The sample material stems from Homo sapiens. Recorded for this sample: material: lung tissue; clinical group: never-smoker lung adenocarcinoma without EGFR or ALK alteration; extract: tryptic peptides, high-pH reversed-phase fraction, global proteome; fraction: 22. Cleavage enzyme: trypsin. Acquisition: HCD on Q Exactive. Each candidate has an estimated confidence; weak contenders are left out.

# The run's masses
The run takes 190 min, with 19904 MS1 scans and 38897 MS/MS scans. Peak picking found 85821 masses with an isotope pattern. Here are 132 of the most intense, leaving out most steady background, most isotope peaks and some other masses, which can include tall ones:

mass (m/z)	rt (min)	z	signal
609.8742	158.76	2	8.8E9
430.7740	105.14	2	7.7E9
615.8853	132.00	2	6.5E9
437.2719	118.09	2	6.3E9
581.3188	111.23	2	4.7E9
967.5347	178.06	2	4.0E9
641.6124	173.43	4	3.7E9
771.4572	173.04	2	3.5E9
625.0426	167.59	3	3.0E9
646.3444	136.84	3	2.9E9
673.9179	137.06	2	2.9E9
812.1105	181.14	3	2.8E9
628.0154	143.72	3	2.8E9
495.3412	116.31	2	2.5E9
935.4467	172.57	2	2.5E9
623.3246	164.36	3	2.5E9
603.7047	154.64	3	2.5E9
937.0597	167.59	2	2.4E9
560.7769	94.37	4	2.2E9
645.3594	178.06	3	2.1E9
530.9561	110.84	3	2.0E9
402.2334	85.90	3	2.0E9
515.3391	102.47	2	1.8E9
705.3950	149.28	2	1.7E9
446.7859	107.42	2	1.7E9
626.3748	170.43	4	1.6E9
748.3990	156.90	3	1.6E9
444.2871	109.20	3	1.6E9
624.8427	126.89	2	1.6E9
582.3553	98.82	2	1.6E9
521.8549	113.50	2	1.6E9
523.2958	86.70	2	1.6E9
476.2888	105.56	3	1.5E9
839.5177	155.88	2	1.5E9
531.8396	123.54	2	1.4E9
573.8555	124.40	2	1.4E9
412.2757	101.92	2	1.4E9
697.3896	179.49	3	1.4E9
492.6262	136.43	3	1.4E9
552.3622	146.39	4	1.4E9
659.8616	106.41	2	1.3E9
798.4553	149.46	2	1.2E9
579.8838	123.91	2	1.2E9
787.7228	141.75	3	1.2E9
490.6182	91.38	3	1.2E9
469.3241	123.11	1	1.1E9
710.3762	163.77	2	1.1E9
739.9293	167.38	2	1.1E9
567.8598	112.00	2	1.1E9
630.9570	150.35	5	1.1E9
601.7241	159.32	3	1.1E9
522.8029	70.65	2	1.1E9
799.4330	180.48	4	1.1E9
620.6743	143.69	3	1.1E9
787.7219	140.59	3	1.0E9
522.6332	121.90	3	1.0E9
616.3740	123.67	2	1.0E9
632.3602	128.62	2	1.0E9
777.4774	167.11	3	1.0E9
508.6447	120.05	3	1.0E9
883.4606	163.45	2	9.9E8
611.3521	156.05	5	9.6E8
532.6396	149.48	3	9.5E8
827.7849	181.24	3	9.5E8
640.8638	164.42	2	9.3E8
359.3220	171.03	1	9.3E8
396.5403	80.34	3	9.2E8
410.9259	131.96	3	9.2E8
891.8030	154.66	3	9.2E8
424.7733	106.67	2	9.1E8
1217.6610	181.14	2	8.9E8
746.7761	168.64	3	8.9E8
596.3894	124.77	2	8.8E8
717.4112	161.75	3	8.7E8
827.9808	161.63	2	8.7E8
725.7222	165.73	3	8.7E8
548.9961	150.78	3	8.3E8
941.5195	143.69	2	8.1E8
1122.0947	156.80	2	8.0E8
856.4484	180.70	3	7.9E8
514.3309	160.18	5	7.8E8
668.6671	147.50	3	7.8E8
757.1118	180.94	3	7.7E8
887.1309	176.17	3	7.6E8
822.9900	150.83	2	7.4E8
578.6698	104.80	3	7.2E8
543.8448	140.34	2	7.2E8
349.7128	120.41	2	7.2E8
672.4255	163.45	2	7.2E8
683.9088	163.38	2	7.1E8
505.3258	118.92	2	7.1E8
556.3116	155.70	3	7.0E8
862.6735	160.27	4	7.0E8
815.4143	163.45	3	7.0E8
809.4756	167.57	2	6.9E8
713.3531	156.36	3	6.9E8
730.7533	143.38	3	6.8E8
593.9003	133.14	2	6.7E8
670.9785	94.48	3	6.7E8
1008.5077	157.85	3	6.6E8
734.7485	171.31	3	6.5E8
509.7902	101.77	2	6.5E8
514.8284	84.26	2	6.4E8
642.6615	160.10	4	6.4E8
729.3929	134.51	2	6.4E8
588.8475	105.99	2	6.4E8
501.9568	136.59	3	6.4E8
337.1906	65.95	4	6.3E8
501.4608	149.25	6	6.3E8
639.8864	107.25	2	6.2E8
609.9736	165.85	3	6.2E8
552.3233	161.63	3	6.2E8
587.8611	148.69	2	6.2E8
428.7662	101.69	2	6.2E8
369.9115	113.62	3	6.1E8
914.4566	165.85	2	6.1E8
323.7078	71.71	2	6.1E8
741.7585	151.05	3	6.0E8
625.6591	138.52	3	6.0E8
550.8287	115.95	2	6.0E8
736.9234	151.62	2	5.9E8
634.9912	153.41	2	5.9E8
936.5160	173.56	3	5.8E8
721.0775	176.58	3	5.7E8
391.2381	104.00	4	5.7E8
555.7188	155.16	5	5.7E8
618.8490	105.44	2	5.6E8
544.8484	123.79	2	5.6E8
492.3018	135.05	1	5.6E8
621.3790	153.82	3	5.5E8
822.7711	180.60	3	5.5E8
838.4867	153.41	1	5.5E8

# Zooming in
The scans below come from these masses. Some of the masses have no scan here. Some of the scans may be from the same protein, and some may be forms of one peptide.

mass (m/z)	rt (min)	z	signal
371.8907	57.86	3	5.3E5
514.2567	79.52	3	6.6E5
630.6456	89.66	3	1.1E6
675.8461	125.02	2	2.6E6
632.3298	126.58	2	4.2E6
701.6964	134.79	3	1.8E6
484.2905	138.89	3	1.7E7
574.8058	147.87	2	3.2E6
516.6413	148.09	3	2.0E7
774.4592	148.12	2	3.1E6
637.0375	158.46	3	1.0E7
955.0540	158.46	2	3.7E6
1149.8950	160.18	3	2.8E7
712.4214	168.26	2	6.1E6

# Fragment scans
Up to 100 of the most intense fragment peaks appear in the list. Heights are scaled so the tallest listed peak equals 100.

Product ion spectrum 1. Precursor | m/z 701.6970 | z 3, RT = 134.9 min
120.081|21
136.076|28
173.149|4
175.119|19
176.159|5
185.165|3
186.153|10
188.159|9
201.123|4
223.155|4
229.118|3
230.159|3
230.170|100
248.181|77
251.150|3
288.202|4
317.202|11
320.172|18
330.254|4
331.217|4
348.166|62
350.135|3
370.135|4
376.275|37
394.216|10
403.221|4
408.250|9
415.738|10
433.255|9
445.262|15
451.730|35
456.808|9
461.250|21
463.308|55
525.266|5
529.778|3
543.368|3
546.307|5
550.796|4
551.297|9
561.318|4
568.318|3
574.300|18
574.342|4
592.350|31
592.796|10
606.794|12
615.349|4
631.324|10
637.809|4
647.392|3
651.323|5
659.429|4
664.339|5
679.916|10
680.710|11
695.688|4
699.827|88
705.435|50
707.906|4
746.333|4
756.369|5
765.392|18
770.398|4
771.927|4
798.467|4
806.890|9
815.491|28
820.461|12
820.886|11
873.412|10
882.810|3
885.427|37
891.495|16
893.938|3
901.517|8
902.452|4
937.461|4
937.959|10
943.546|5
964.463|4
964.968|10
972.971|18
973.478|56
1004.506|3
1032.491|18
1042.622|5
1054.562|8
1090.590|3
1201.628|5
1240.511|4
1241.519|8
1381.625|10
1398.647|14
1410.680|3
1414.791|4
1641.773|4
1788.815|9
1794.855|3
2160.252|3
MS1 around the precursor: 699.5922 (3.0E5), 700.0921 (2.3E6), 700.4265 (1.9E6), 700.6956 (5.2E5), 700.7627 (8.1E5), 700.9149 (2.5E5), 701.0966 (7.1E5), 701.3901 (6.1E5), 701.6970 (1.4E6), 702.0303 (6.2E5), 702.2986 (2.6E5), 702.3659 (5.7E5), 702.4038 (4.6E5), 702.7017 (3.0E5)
Best match: [TMT6plex]-SQEGRDFYADLESK[TMT6plex] (prob. 99%)
Source protein: Tyrosine-protein phosphatase non-receptor type 23 (PTPN23, Q9H3S7)
Identified fragments: 120.081 imm(F), 136.076 imm(Y), 201.123 internal DL-CO, 223.155 y2-H2O²⁺, 229.118 internal DL, 230.170 cleaved tag, 317.202 b1, 350.135 internal YAD, 376.275 y1, 394.216 b5²⁺, 445.262 b2, 451.730 b6²⁺, 463.308 y2, 525.266 b7²⁺, 546.307 a3, 574.300 b3, 574.342 y3-H2O, 592.350 y3, 606.794 b8²⁺, 631.324 b4, 695.688 precursor-H2O³⁺, 699.827 b10²⁺, 705.435 y4, 756.369 b11²⁺, 765.392 y11²⁺, 770.398 b5-NH3, 820.461 y5, 820.886 b12²⁺, 885.427 b6-NH3, 891.495 y6, 893.938 y13²⁺, 902.452 b6, 1032.491 b7-NH3, 1054.562 y7, 1201.628 y8, 1381.625 b10-NH3, 1398.647 b10

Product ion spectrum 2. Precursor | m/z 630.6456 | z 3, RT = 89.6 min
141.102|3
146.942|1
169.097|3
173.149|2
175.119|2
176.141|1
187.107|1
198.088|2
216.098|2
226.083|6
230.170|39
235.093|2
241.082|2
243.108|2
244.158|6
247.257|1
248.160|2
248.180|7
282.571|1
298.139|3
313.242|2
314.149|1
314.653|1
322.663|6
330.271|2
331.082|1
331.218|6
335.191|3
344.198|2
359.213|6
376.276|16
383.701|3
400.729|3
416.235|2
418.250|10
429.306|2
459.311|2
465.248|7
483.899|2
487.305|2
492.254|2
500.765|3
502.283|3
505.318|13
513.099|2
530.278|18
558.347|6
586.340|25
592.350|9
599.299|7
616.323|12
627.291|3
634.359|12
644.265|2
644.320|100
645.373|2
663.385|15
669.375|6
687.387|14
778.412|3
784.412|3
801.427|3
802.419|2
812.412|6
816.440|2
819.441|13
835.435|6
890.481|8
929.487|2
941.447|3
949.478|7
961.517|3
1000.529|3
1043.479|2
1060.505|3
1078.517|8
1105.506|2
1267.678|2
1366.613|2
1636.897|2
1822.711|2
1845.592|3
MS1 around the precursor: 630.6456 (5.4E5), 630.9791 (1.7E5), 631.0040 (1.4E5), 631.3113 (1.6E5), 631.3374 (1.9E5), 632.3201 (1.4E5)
Best match: [TMT6plex]-EGNNPAENGDAK[TMT6plex]TD (prob. 99%)
Source protein: Non-histone chromosomal protein HMG-17 (HMGN2, P05204)
Identified fragments: 230.170 cleaved tag, 235.093 y2, 298.139 internal PAE, 331.218 a1, 359.213 b1, 416.235 b2, 502.283 a3, 530.278 b3, 592.350 y3, 616.323 a4, 627.291 b4-NH3, 644.320 b4, 645.373 y4-H2O, 663.385 y4, 778.412 y5, 784.412 a6, 812.412 b6, 835.435 y6, 941.447 b7, 949.478 y7, 1060.505 y8-H2O, 1078.517 y8

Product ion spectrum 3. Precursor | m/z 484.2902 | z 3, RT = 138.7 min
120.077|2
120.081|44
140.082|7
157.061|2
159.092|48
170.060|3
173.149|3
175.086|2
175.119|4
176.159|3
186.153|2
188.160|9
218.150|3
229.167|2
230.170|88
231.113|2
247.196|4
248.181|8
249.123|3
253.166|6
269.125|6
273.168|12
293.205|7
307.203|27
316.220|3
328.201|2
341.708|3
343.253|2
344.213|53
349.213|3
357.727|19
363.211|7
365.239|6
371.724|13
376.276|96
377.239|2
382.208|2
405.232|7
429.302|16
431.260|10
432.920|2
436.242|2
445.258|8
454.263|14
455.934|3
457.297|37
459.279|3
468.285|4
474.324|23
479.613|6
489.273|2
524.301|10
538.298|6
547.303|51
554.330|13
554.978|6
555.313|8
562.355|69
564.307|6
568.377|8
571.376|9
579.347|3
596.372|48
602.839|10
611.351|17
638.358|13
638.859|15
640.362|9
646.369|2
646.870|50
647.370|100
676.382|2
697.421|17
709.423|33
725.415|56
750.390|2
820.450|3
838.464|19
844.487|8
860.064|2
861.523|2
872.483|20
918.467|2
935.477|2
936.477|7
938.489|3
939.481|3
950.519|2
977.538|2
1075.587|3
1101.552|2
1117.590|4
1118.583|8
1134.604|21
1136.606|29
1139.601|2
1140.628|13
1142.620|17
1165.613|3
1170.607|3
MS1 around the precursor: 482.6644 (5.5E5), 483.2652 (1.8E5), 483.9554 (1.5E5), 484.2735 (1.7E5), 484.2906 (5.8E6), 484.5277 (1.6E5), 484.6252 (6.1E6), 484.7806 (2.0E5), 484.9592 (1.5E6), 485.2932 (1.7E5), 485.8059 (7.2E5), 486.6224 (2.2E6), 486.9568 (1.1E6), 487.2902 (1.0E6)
Best match: [TMT6plex]-NLREFWK[TMT6plex] (prob. 99%)
Source protein: Isovaleryl-CoA dehydrogenase, mitochondrial (IVD, P26440)
Identified fragments: 120.081 imm(F), 159.092 imm(W), 230.170 cleaved tag, 273.168 y2-NH3²⁺, 307.203 b3²⁺, 316.220 a1, 344.213 b1, 363.211 b4-NH3²⁺, 371.724 b4²⁺, 376.276 y1, 429.302 a2, 445.258 b5²⁺, 457.297 b2, 489.273 y5-NH3²⁺, 538.298 b6²⁺, 554.330 y6²⁺, 562.355 y2, 596.372 b3-NH3, 709.423 y3, 725.415 b4-NH3, 820.450 y4-H2O, 838.464 y4, 872.483 b5-NH3, 977.538 y5-NH3, 1075.587 b6

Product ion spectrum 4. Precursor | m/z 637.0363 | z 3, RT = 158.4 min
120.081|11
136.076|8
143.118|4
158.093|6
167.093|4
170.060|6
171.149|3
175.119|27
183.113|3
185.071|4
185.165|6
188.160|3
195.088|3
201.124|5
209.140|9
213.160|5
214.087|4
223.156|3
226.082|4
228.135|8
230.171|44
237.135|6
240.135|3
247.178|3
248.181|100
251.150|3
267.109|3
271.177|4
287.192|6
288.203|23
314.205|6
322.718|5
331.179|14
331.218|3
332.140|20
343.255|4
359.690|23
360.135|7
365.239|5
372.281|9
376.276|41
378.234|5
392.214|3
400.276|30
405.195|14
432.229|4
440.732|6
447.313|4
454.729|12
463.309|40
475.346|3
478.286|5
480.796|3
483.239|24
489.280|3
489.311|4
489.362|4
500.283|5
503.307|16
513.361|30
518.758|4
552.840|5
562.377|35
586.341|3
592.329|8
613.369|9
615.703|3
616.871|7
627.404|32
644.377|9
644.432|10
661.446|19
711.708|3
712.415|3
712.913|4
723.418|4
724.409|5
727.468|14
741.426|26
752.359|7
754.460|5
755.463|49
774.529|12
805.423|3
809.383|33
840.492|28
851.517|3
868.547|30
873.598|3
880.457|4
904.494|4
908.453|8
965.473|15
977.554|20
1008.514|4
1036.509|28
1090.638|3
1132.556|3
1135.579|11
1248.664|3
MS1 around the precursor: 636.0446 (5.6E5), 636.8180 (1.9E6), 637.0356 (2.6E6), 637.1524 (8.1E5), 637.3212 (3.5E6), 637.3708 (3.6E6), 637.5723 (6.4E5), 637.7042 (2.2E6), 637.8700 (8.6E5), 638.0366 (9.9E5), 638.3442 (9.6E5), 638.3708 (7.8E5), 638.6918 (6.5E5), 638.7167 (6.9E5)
Best match: [TMT6plex]-TFNC[Carbamidomethyl]GVGAVLVVSK[TMT6plex] (prob. 99%)
Source protein: Trifunctional purine biosynthetic protein adenosine-3 (GART, P22102)
Identified fragments: 120.081 imm(F), 223.156 y2-H2O²⁺, 228.135 internal VGA, 230.171 cleaved tag, 331.218 b1, 376.276 y1, 463.309 y2, 478.286 b2, 562.377 y3, 592.329 b3, 661.446 y4, 752.359 b4, 774.529 y5, 809.383 b5, 873.598 y6, 880.457 a6, 908.453 b6, 965.473 b7, 1008.514 a8, 1036.509 b8, 1135.579 b9, 1248.664 b10

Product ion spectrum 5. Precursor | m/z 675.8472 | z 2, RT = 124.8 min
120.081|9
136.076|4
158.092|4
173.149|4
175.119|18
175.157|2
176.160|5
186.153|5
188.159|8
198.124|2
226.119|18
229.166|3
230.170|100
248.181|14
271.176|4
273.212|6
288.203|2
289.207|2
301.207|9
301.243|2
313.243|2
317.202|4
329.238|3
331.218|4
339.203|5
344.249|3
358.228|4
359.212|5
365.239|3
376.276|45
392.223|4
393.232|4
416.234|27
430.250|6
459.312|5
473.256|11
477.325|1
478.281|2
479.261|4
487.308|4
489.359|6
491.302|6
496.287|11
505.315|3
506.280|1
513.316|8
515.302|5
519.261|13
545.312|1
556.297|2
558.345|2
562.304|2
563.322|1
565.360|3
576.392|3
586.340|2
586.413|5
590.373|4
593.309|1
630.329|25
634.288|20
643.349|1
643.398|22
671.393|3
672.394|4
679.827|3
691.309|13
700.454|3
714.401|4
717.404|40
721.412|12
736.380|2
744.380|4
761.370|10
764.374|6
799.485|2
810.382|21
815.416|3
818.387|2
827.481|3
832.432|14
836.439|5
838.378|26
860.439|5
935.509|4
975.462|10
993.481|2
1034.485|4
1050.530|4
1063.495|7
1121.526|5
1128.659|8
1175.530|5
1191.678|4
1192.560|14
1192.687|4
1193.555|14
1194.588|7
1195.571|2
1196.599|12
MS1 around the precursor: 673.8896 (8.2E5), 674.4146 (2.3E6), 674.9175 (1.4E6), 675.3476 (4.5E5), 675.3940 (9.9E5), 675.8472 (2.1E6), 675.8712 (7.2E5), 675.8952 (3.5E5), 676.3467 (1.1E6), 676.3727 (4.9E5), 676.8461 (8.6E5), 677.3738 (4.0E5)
Best match: [TMT6plex]-SSDDGFPQIR (prob. 99%)
Source protein: Sialate O-acetylesterase (SIAE, Q9HAT2)
Identified fragments: 120.081 imm(F), 158.092 y1-NH3, 175.119 y1, 230.170 cleaved tag, 271.176 y2-NH3, 288.203 y2, 289.207 a1, 317.202 b1, 339.203 internal PQI, 496.287 y4-NH3, 513.316 y4, 519.261 b3, 634.288 b4, 691.309 b5, 717.404 y6, 810.382 a6, 832.432 y7, 838.378 b6, 1034.485 y9, 1063.495 b8
Further peaks fit a co-eluting peptide: [TMT6plex]-ADVDMVDK[TMT6plex] (2+, m/z 675.87): 376.276 y1, 416.234 b2, 491.302 y2, 515.302 b3, 590.373 y3, 630.329 b4, 721.412 y4, 761.370 b5, 836.439 y5, 860.439 b6, 935.509 y6, 975.462 b7, 1050.530 y7

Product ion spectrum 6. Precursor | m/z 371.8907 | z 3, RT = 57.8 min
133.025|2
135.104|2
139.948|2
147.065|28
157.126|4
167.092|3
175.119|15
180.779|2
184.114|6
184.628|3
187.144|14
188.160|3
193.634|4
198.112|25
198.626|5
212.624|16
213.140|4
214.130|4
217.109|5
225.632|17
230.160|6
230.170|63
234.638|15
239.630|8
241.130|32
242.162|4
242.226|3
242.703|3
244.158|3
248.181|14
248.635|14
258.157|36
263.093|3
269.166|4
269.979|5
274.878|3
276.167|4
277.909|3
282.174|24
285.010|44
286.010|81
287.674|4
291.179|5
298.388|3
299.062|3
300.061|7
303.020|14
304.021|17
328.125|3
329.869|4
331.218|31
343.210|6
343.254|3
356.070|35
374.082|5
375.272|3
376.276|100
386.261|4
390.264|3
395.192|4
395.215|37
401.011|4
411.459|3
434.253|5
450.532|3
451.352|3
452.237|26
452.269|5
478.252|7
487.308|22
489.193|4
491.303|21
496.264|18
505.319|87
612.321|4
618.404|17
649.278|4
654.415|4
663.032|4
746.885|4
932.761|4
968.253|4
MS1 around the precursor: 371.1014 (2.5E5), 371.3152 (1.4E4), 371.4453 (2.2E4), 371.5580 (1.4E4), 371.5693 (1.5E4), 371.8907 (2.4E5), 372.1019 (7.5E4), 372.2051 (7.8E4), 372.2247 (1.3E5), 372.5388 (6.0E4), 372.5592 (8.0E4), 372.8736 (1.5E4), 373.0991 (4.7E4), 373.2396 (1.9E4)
Best match: TRHTLEK[TMT6plex] (prob. 95%)
Source protein: Caveolae-associated protein 1 (CAVIN1, Q6NZI2)
Identified fragments: 198.112 b3²⁺, 230.160 a2, 230.170 cleaved tag, 239.630 b4-H2O²⁺, 241.130 b2-NH3, 244.158 y2-H2O²⁺, 248.635 b4²⁺, 258.157 b2, 376.276 y1, 395.215 b3, 478.252 b4-H2O, 487.308 y2-H2O, 496.264 b4, 505.319 y2, 618.404 y3

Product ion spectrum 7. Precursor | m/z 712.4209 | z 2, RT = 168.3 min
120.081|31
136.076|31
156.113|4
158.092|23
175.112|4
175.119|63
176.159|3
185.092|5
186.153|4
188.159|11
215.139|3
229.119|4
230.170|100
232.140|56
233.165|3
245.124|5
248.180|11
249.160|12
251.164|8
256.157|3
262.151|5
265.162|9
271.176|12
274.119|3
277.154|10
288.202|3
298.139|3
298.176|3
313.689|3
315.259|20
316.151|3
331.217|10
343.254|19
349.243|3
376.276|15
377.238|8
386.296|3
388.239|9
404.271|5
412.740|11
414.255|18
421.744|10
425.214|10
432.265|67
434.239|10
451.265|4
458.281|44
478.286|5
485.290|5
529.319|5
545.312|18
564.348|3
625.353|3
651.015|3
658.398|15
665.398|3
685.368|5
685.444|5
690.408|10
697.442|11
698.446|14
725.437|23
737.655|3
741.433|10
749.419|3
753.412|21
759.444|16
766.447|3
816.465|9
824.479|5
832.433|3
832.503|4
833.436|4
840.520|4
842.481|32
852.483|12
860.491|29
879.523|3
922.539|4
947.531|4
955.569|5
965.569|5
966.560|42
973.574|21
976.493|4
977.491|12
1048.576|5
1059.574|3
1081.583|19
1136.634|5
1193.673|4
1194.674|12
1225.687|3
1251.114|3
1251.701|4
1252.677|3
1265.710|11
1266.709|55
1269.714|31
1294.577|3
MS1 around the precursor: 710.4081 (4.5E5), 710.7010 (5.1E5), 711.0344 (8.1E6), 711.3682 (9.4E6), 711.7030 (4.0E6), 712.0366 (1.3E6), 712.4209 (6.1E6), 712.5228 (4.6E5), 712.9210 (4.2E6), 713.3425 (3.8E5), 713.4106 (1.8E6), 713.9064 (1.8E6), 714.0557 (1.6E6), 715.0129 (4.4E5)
Best match: [TMT6plex]-LDSLTTLYLR (prob. 99%)
Source protein: Leucine-rich repeat protein SHOC-2 (SHOC2, Q9UQ13)
Identified fragments: 136.076 imm(Y), 158.092 y1-NH3, 175.119 y1, 230.170 cleaved tag, 271.176 y2-NH3, 288.202 y2, 298.139 internal DSL-H2O, 315.259 a1, 316.151 internal DSL, 343.254 b1, 434.239 y3-NH3, 451.265 y3, 458.281 b2, 545.312 b3, 564.348 y4, 658.398 b4, 665.398 y5, 741.433 b5-H2O, 749.419 y6-NH3, 759.444 b5, 766.447 y6, 842.481 b6-H2O, 860.491 b6, 879.523 y7, 955.569 b7-H2O, 966.560 y8, 973.574 b7, 1081.583 y9, 1136.634 b8
Further peaks fit a co-eluting peptide: [TMT6plex]-TTPPVLDSDGSFFLYSR (3+, m/z 711.04): 262.151 y2, 425.214 y3, 432.265 b2, 529.319 b3, 685.368 y5, 725.437 b5, 832.433 y6, 976.493 y8

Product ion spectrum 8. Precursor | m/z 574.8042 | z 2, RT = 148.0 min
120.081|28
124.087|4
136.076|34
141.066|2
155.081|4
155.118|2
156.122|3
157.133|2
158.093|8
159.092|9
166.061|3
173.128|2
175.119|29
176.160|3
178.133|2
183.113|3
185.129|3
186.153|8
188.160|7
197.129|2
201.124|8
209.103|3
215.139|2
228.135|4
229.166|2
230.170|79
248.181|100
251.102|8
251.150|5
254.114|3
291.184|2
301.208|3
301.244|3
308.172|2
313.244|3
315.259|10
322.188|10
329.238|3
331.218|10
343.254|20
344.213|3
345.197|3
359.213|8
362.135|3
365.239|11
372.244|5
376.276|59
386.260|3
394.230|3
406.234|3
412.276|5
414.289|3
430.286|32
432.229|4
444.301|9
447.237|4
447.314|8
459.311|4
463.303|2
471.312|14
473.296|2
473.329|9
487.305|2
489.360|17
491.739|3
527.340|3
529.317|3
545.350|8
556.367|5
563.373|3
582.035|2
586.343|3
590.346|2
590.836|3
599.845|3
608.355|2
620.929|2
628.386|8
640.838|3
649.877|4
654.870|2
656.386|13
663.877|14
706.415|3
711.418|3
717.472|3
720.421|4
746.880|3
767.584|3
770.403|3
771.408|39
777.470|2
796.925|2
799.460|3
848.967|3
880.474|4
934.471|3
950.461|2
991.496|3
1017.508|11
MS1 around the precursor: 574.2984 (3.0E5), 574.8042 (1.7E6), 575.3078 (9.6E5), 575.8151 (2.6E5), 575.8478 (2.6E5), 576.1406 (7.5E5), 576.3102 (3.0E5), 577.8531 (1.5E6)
Best match: no peptide assigned

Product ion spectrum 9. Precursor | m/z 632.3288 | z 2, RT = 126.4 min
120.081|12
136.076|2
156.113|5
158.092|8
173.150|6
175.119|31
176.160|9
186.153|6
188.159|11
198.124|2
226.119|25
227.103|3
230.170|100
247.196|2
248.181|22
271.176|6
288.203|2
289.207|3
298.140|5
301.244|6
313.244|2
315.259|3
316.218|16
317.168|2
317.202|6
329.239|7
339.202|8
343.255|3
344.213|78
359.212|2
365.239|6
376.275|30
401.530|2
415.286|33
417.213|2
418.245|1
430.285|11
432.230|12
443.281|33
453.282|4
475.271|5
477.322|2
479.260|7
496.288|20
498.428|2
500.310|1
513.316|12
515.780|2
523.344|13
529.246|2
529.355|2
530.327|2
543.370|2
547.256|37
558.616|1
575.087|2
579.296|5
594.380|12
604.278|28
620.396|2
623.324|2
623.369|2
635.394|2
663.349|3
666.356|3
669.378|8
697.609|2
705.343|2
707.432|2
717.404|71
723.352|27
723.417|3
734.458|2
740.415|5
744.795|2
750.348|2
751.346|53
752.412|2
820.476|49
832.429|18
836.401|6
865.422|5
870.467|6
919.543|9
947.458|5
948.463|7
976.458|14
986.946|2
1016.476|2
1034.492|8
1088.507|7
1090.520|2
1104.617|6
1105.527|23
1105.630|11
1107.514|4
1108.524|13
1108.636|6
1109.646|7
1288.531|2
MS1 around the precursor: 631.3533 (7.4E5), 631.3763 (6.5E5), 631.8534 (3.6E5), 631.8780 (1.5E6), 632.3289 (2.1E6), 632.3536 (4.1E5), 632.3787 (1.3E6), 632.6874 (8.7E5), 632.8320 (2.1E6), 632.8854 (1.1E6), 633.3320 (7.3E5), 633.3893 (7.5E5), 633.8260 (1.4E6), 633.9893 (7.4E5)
Compared with scan 5, the neutral mass is about 87.04 Da lighter. The peaks in common include scan 5's b1, y1, y2, y4, y6 and y7. Shifted by that mass: that scan's b3 to 432.230 (b2 here), b4 to 547.256 (b3 here), b5 to 604.278 (b4 here), b6 to 751.346 (b5 here), b8 to 976.458 (b7 here).
Best match: [TMT6plex]-SDDGFPQIR (prob. 99%)
Source protein: Sialate O-acetylesterase (SIAE, Q9HAT2)
Identified fragments: 120.081 imm(F), 158.092 y1-NH3, 175.119 y1, 230.170 cleaved tag, 271.176 y2-NH3, 288.203 y2, 289.207 a1, 317.202 b1, 339.202 internal PQI, 432.230 b2, 496.288 y4-NH3, 513.316 y4, 529.246 b3-H2O, 547.256 b3, 604.278 b4, 623.324 precursor-H2O²⁺, 717.404 y6, 723.352 a5, 751.346 b5, 832.429 y7, 947.458 y8, 948.463 a7, 976.458 b7

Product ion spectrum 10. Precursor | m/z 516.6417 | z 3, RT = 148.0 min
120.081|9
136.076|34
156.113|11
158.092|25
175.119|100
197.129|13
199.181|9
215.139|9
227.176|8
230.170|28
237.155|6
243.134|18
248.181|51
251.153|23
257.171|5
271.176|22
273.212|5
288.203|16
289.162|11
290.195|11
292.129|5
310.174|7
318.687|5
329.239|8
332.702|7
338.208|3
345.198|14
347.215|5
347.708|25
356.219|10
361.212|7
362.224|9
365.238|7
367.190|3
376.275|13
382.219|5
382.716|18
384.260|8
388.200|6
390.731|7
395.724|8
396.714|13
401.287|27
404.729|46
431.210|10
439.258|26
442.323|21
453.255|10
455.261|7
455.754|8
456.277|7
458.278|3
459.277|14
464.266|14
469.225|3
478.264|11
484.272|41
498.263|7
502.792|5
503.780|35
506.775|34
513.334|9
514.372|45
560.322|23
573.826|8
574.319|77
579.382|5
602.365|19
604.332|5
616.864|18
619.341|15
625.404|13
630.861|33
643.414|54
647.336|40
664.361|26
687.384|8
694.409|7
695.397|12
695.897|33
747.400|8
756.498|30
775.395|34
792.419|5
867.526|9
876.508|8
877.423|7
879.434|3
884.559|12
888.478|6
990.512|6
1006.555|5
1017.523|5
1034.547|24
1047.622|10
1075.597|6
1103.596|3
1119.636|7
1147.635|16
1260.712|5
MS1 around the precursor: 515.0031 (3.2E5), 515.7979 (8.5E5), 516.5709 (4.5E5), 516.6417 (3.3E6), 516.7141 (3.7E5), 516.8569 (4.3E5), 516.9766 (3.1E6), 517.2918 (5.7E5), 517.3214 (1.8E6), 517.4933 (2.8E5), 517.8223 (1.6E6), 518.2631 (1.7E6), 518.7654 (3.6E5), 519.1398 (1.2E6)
Best match: [TMT6plex]-DRYQIELLLR (prob. 99%)
Source protein: Periplakin (PPL, O60437)
Identified fragments: 136.076 imm(Y), 158.092 y1-NH3, 175.119 y1, 199.181 internal LL-CO, 215.139 internal IE-CO, 227.176 internal LL, 230.170 cleaved tag, 243.134 internal IE, 251.153 b2²⁺, 271.176 y2-NH3, 288.203 y2, 292.129 internal YQ, 338.208 internal IEL-H2O, 345.198 b1, 356.219 internal IEL, 384.260 y3-NH3, 388.200 b4-NH3²⁺, 396.714 b4²⁺, 401.287 y3, 453.255 b5²⁺, 484.272 b2-NH3, 514.372 y4, 574.319 b7²⁺, 602.365 y9²⁺, 625.404 y5-H2O, 630.861 b8²⁺, 643.414 y5, 647.336 b3-NH3, 664.361 b3, 756.498 y6, 775.395 b4-NH3, 792.419 b4, 867.526 y7-NH3, 884.559 y7, 888.478 b5-NH3, 1006.555 a6, 1017.523 b6-NH3, 1034.547 b6, 1047.622 y8, 1119.636 a7, 1147.635 b7, 1260.712 b8

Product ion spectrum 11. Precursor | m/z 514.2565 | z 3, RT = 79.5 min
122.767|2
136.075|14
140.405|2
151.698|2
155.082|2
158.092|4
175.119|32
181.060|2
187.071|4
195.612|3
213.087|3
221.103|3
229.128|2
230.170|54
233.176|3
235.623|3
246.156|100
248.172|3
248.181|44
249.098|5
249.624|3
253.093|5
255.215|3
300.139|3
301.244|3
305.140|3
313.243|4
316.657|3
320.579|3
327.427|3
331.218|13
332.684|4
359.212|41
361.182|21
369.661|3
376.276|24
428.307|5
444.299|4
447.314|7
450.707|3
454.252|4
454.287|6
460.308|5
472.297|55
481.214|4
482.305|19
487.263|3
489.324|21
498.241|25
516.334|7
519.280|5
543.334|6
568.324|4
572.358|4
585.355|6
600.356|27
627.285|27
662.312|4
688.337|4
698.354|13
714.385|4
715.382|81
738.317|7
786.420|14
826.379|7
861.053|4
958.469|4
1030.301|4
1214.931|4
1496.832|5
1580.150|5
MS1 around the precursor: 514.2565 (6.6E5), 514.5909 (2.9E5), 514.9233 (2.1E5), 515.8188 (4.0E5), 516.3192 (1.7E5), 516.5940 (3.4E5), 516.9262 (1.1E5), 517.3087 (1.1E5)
Best match: [TMT6plex]-ELQDAQEHDAR (prob. 99%)
Source protein: Tyrosine-protein phosphatase non-receptor type 23 (PTPN23, Q9H3S7)
Identified fragments: 158.092 y1-NH3, 175.119 y1, 187.071 internal DA, 229.128 y2-NH3, 230.170 cleaved tag, 246.156 y2, 249.624 y4²⁺, 253.093 internal HD, 305.140 y5-H2O²⁺, 331.218 a1, 359.212 b1, 361.182 y3, 369.661 y6-NH3²⁺, 444.299 a2, 454.287 b2-H2O, 472.297 b2, 481.214 y4-NH3, 498.241 y4, 572.358 a3, 600.356 b3, 627.285 y5, 698.354 b4-NH3, 715.382 b4, 738.317 y6-NH3, 786.420 b5, 826.379 y7

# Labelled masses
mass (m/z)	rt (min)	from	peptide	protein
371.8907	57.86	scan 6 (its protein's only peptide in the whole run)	TRHTLEK[TMT6plex]	CAVIN1 (rests on one peptide)
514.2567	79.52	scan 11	[TMT6plex]-ELQDAQEHDAR	PTPN23
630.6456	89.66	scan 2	[TMT6plex]-EGNNPAENGDAK[TMT6plex]TD	HMGN2
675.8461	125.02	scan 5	[TMT6plex]-SSDDGFPQIR	SIAE
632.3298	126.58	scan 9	[TMT6plex]-SDDGFPQIR	SIAE
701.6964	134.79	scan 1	[TMT6plex]-SQEGRDFYADLESK[TMT6plex]	PTPN23
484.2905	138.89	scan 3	[TMT6plex]-NLREFWK[TMT6plex]	IVD
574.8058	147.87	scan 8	no label	-
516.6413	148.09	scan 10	[TMT6plex]-DRYQIELLLR	PPL
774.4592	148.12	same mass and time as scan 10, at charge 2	[TMT6plex]-DRYQIELLLR	PPL
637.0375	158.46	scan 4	[TMT6plex]-TFNC[Carbamidomethyl]GVGAVLVVSK[TMT6plex]	GART
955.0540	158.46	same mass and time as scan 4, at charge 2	[TMT6plex]-TFNC[Carbamidomethyl]GVGAVLVVSK[TMT6plex]	GART
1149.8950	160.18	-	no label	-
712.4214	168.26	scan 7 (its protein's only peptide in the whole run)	[TMT6plex]-LDSLTTLYLR	SHOC2 (rests on one peptide)

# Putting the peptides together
- Scans 1 and 11: 2 peptides of Tyrosine-protein phosphatase non-receptor type 23 (PTPN23, Q9H3S7). These scans cover residues 672-685 and 1197-1207 of its 1636 residues.
- Scans 5 and 9: 2 peptides of Sialate O-acetylesterase (SIAE, Q9HAT2). These scans cover residues 331-340 of its 523 residues.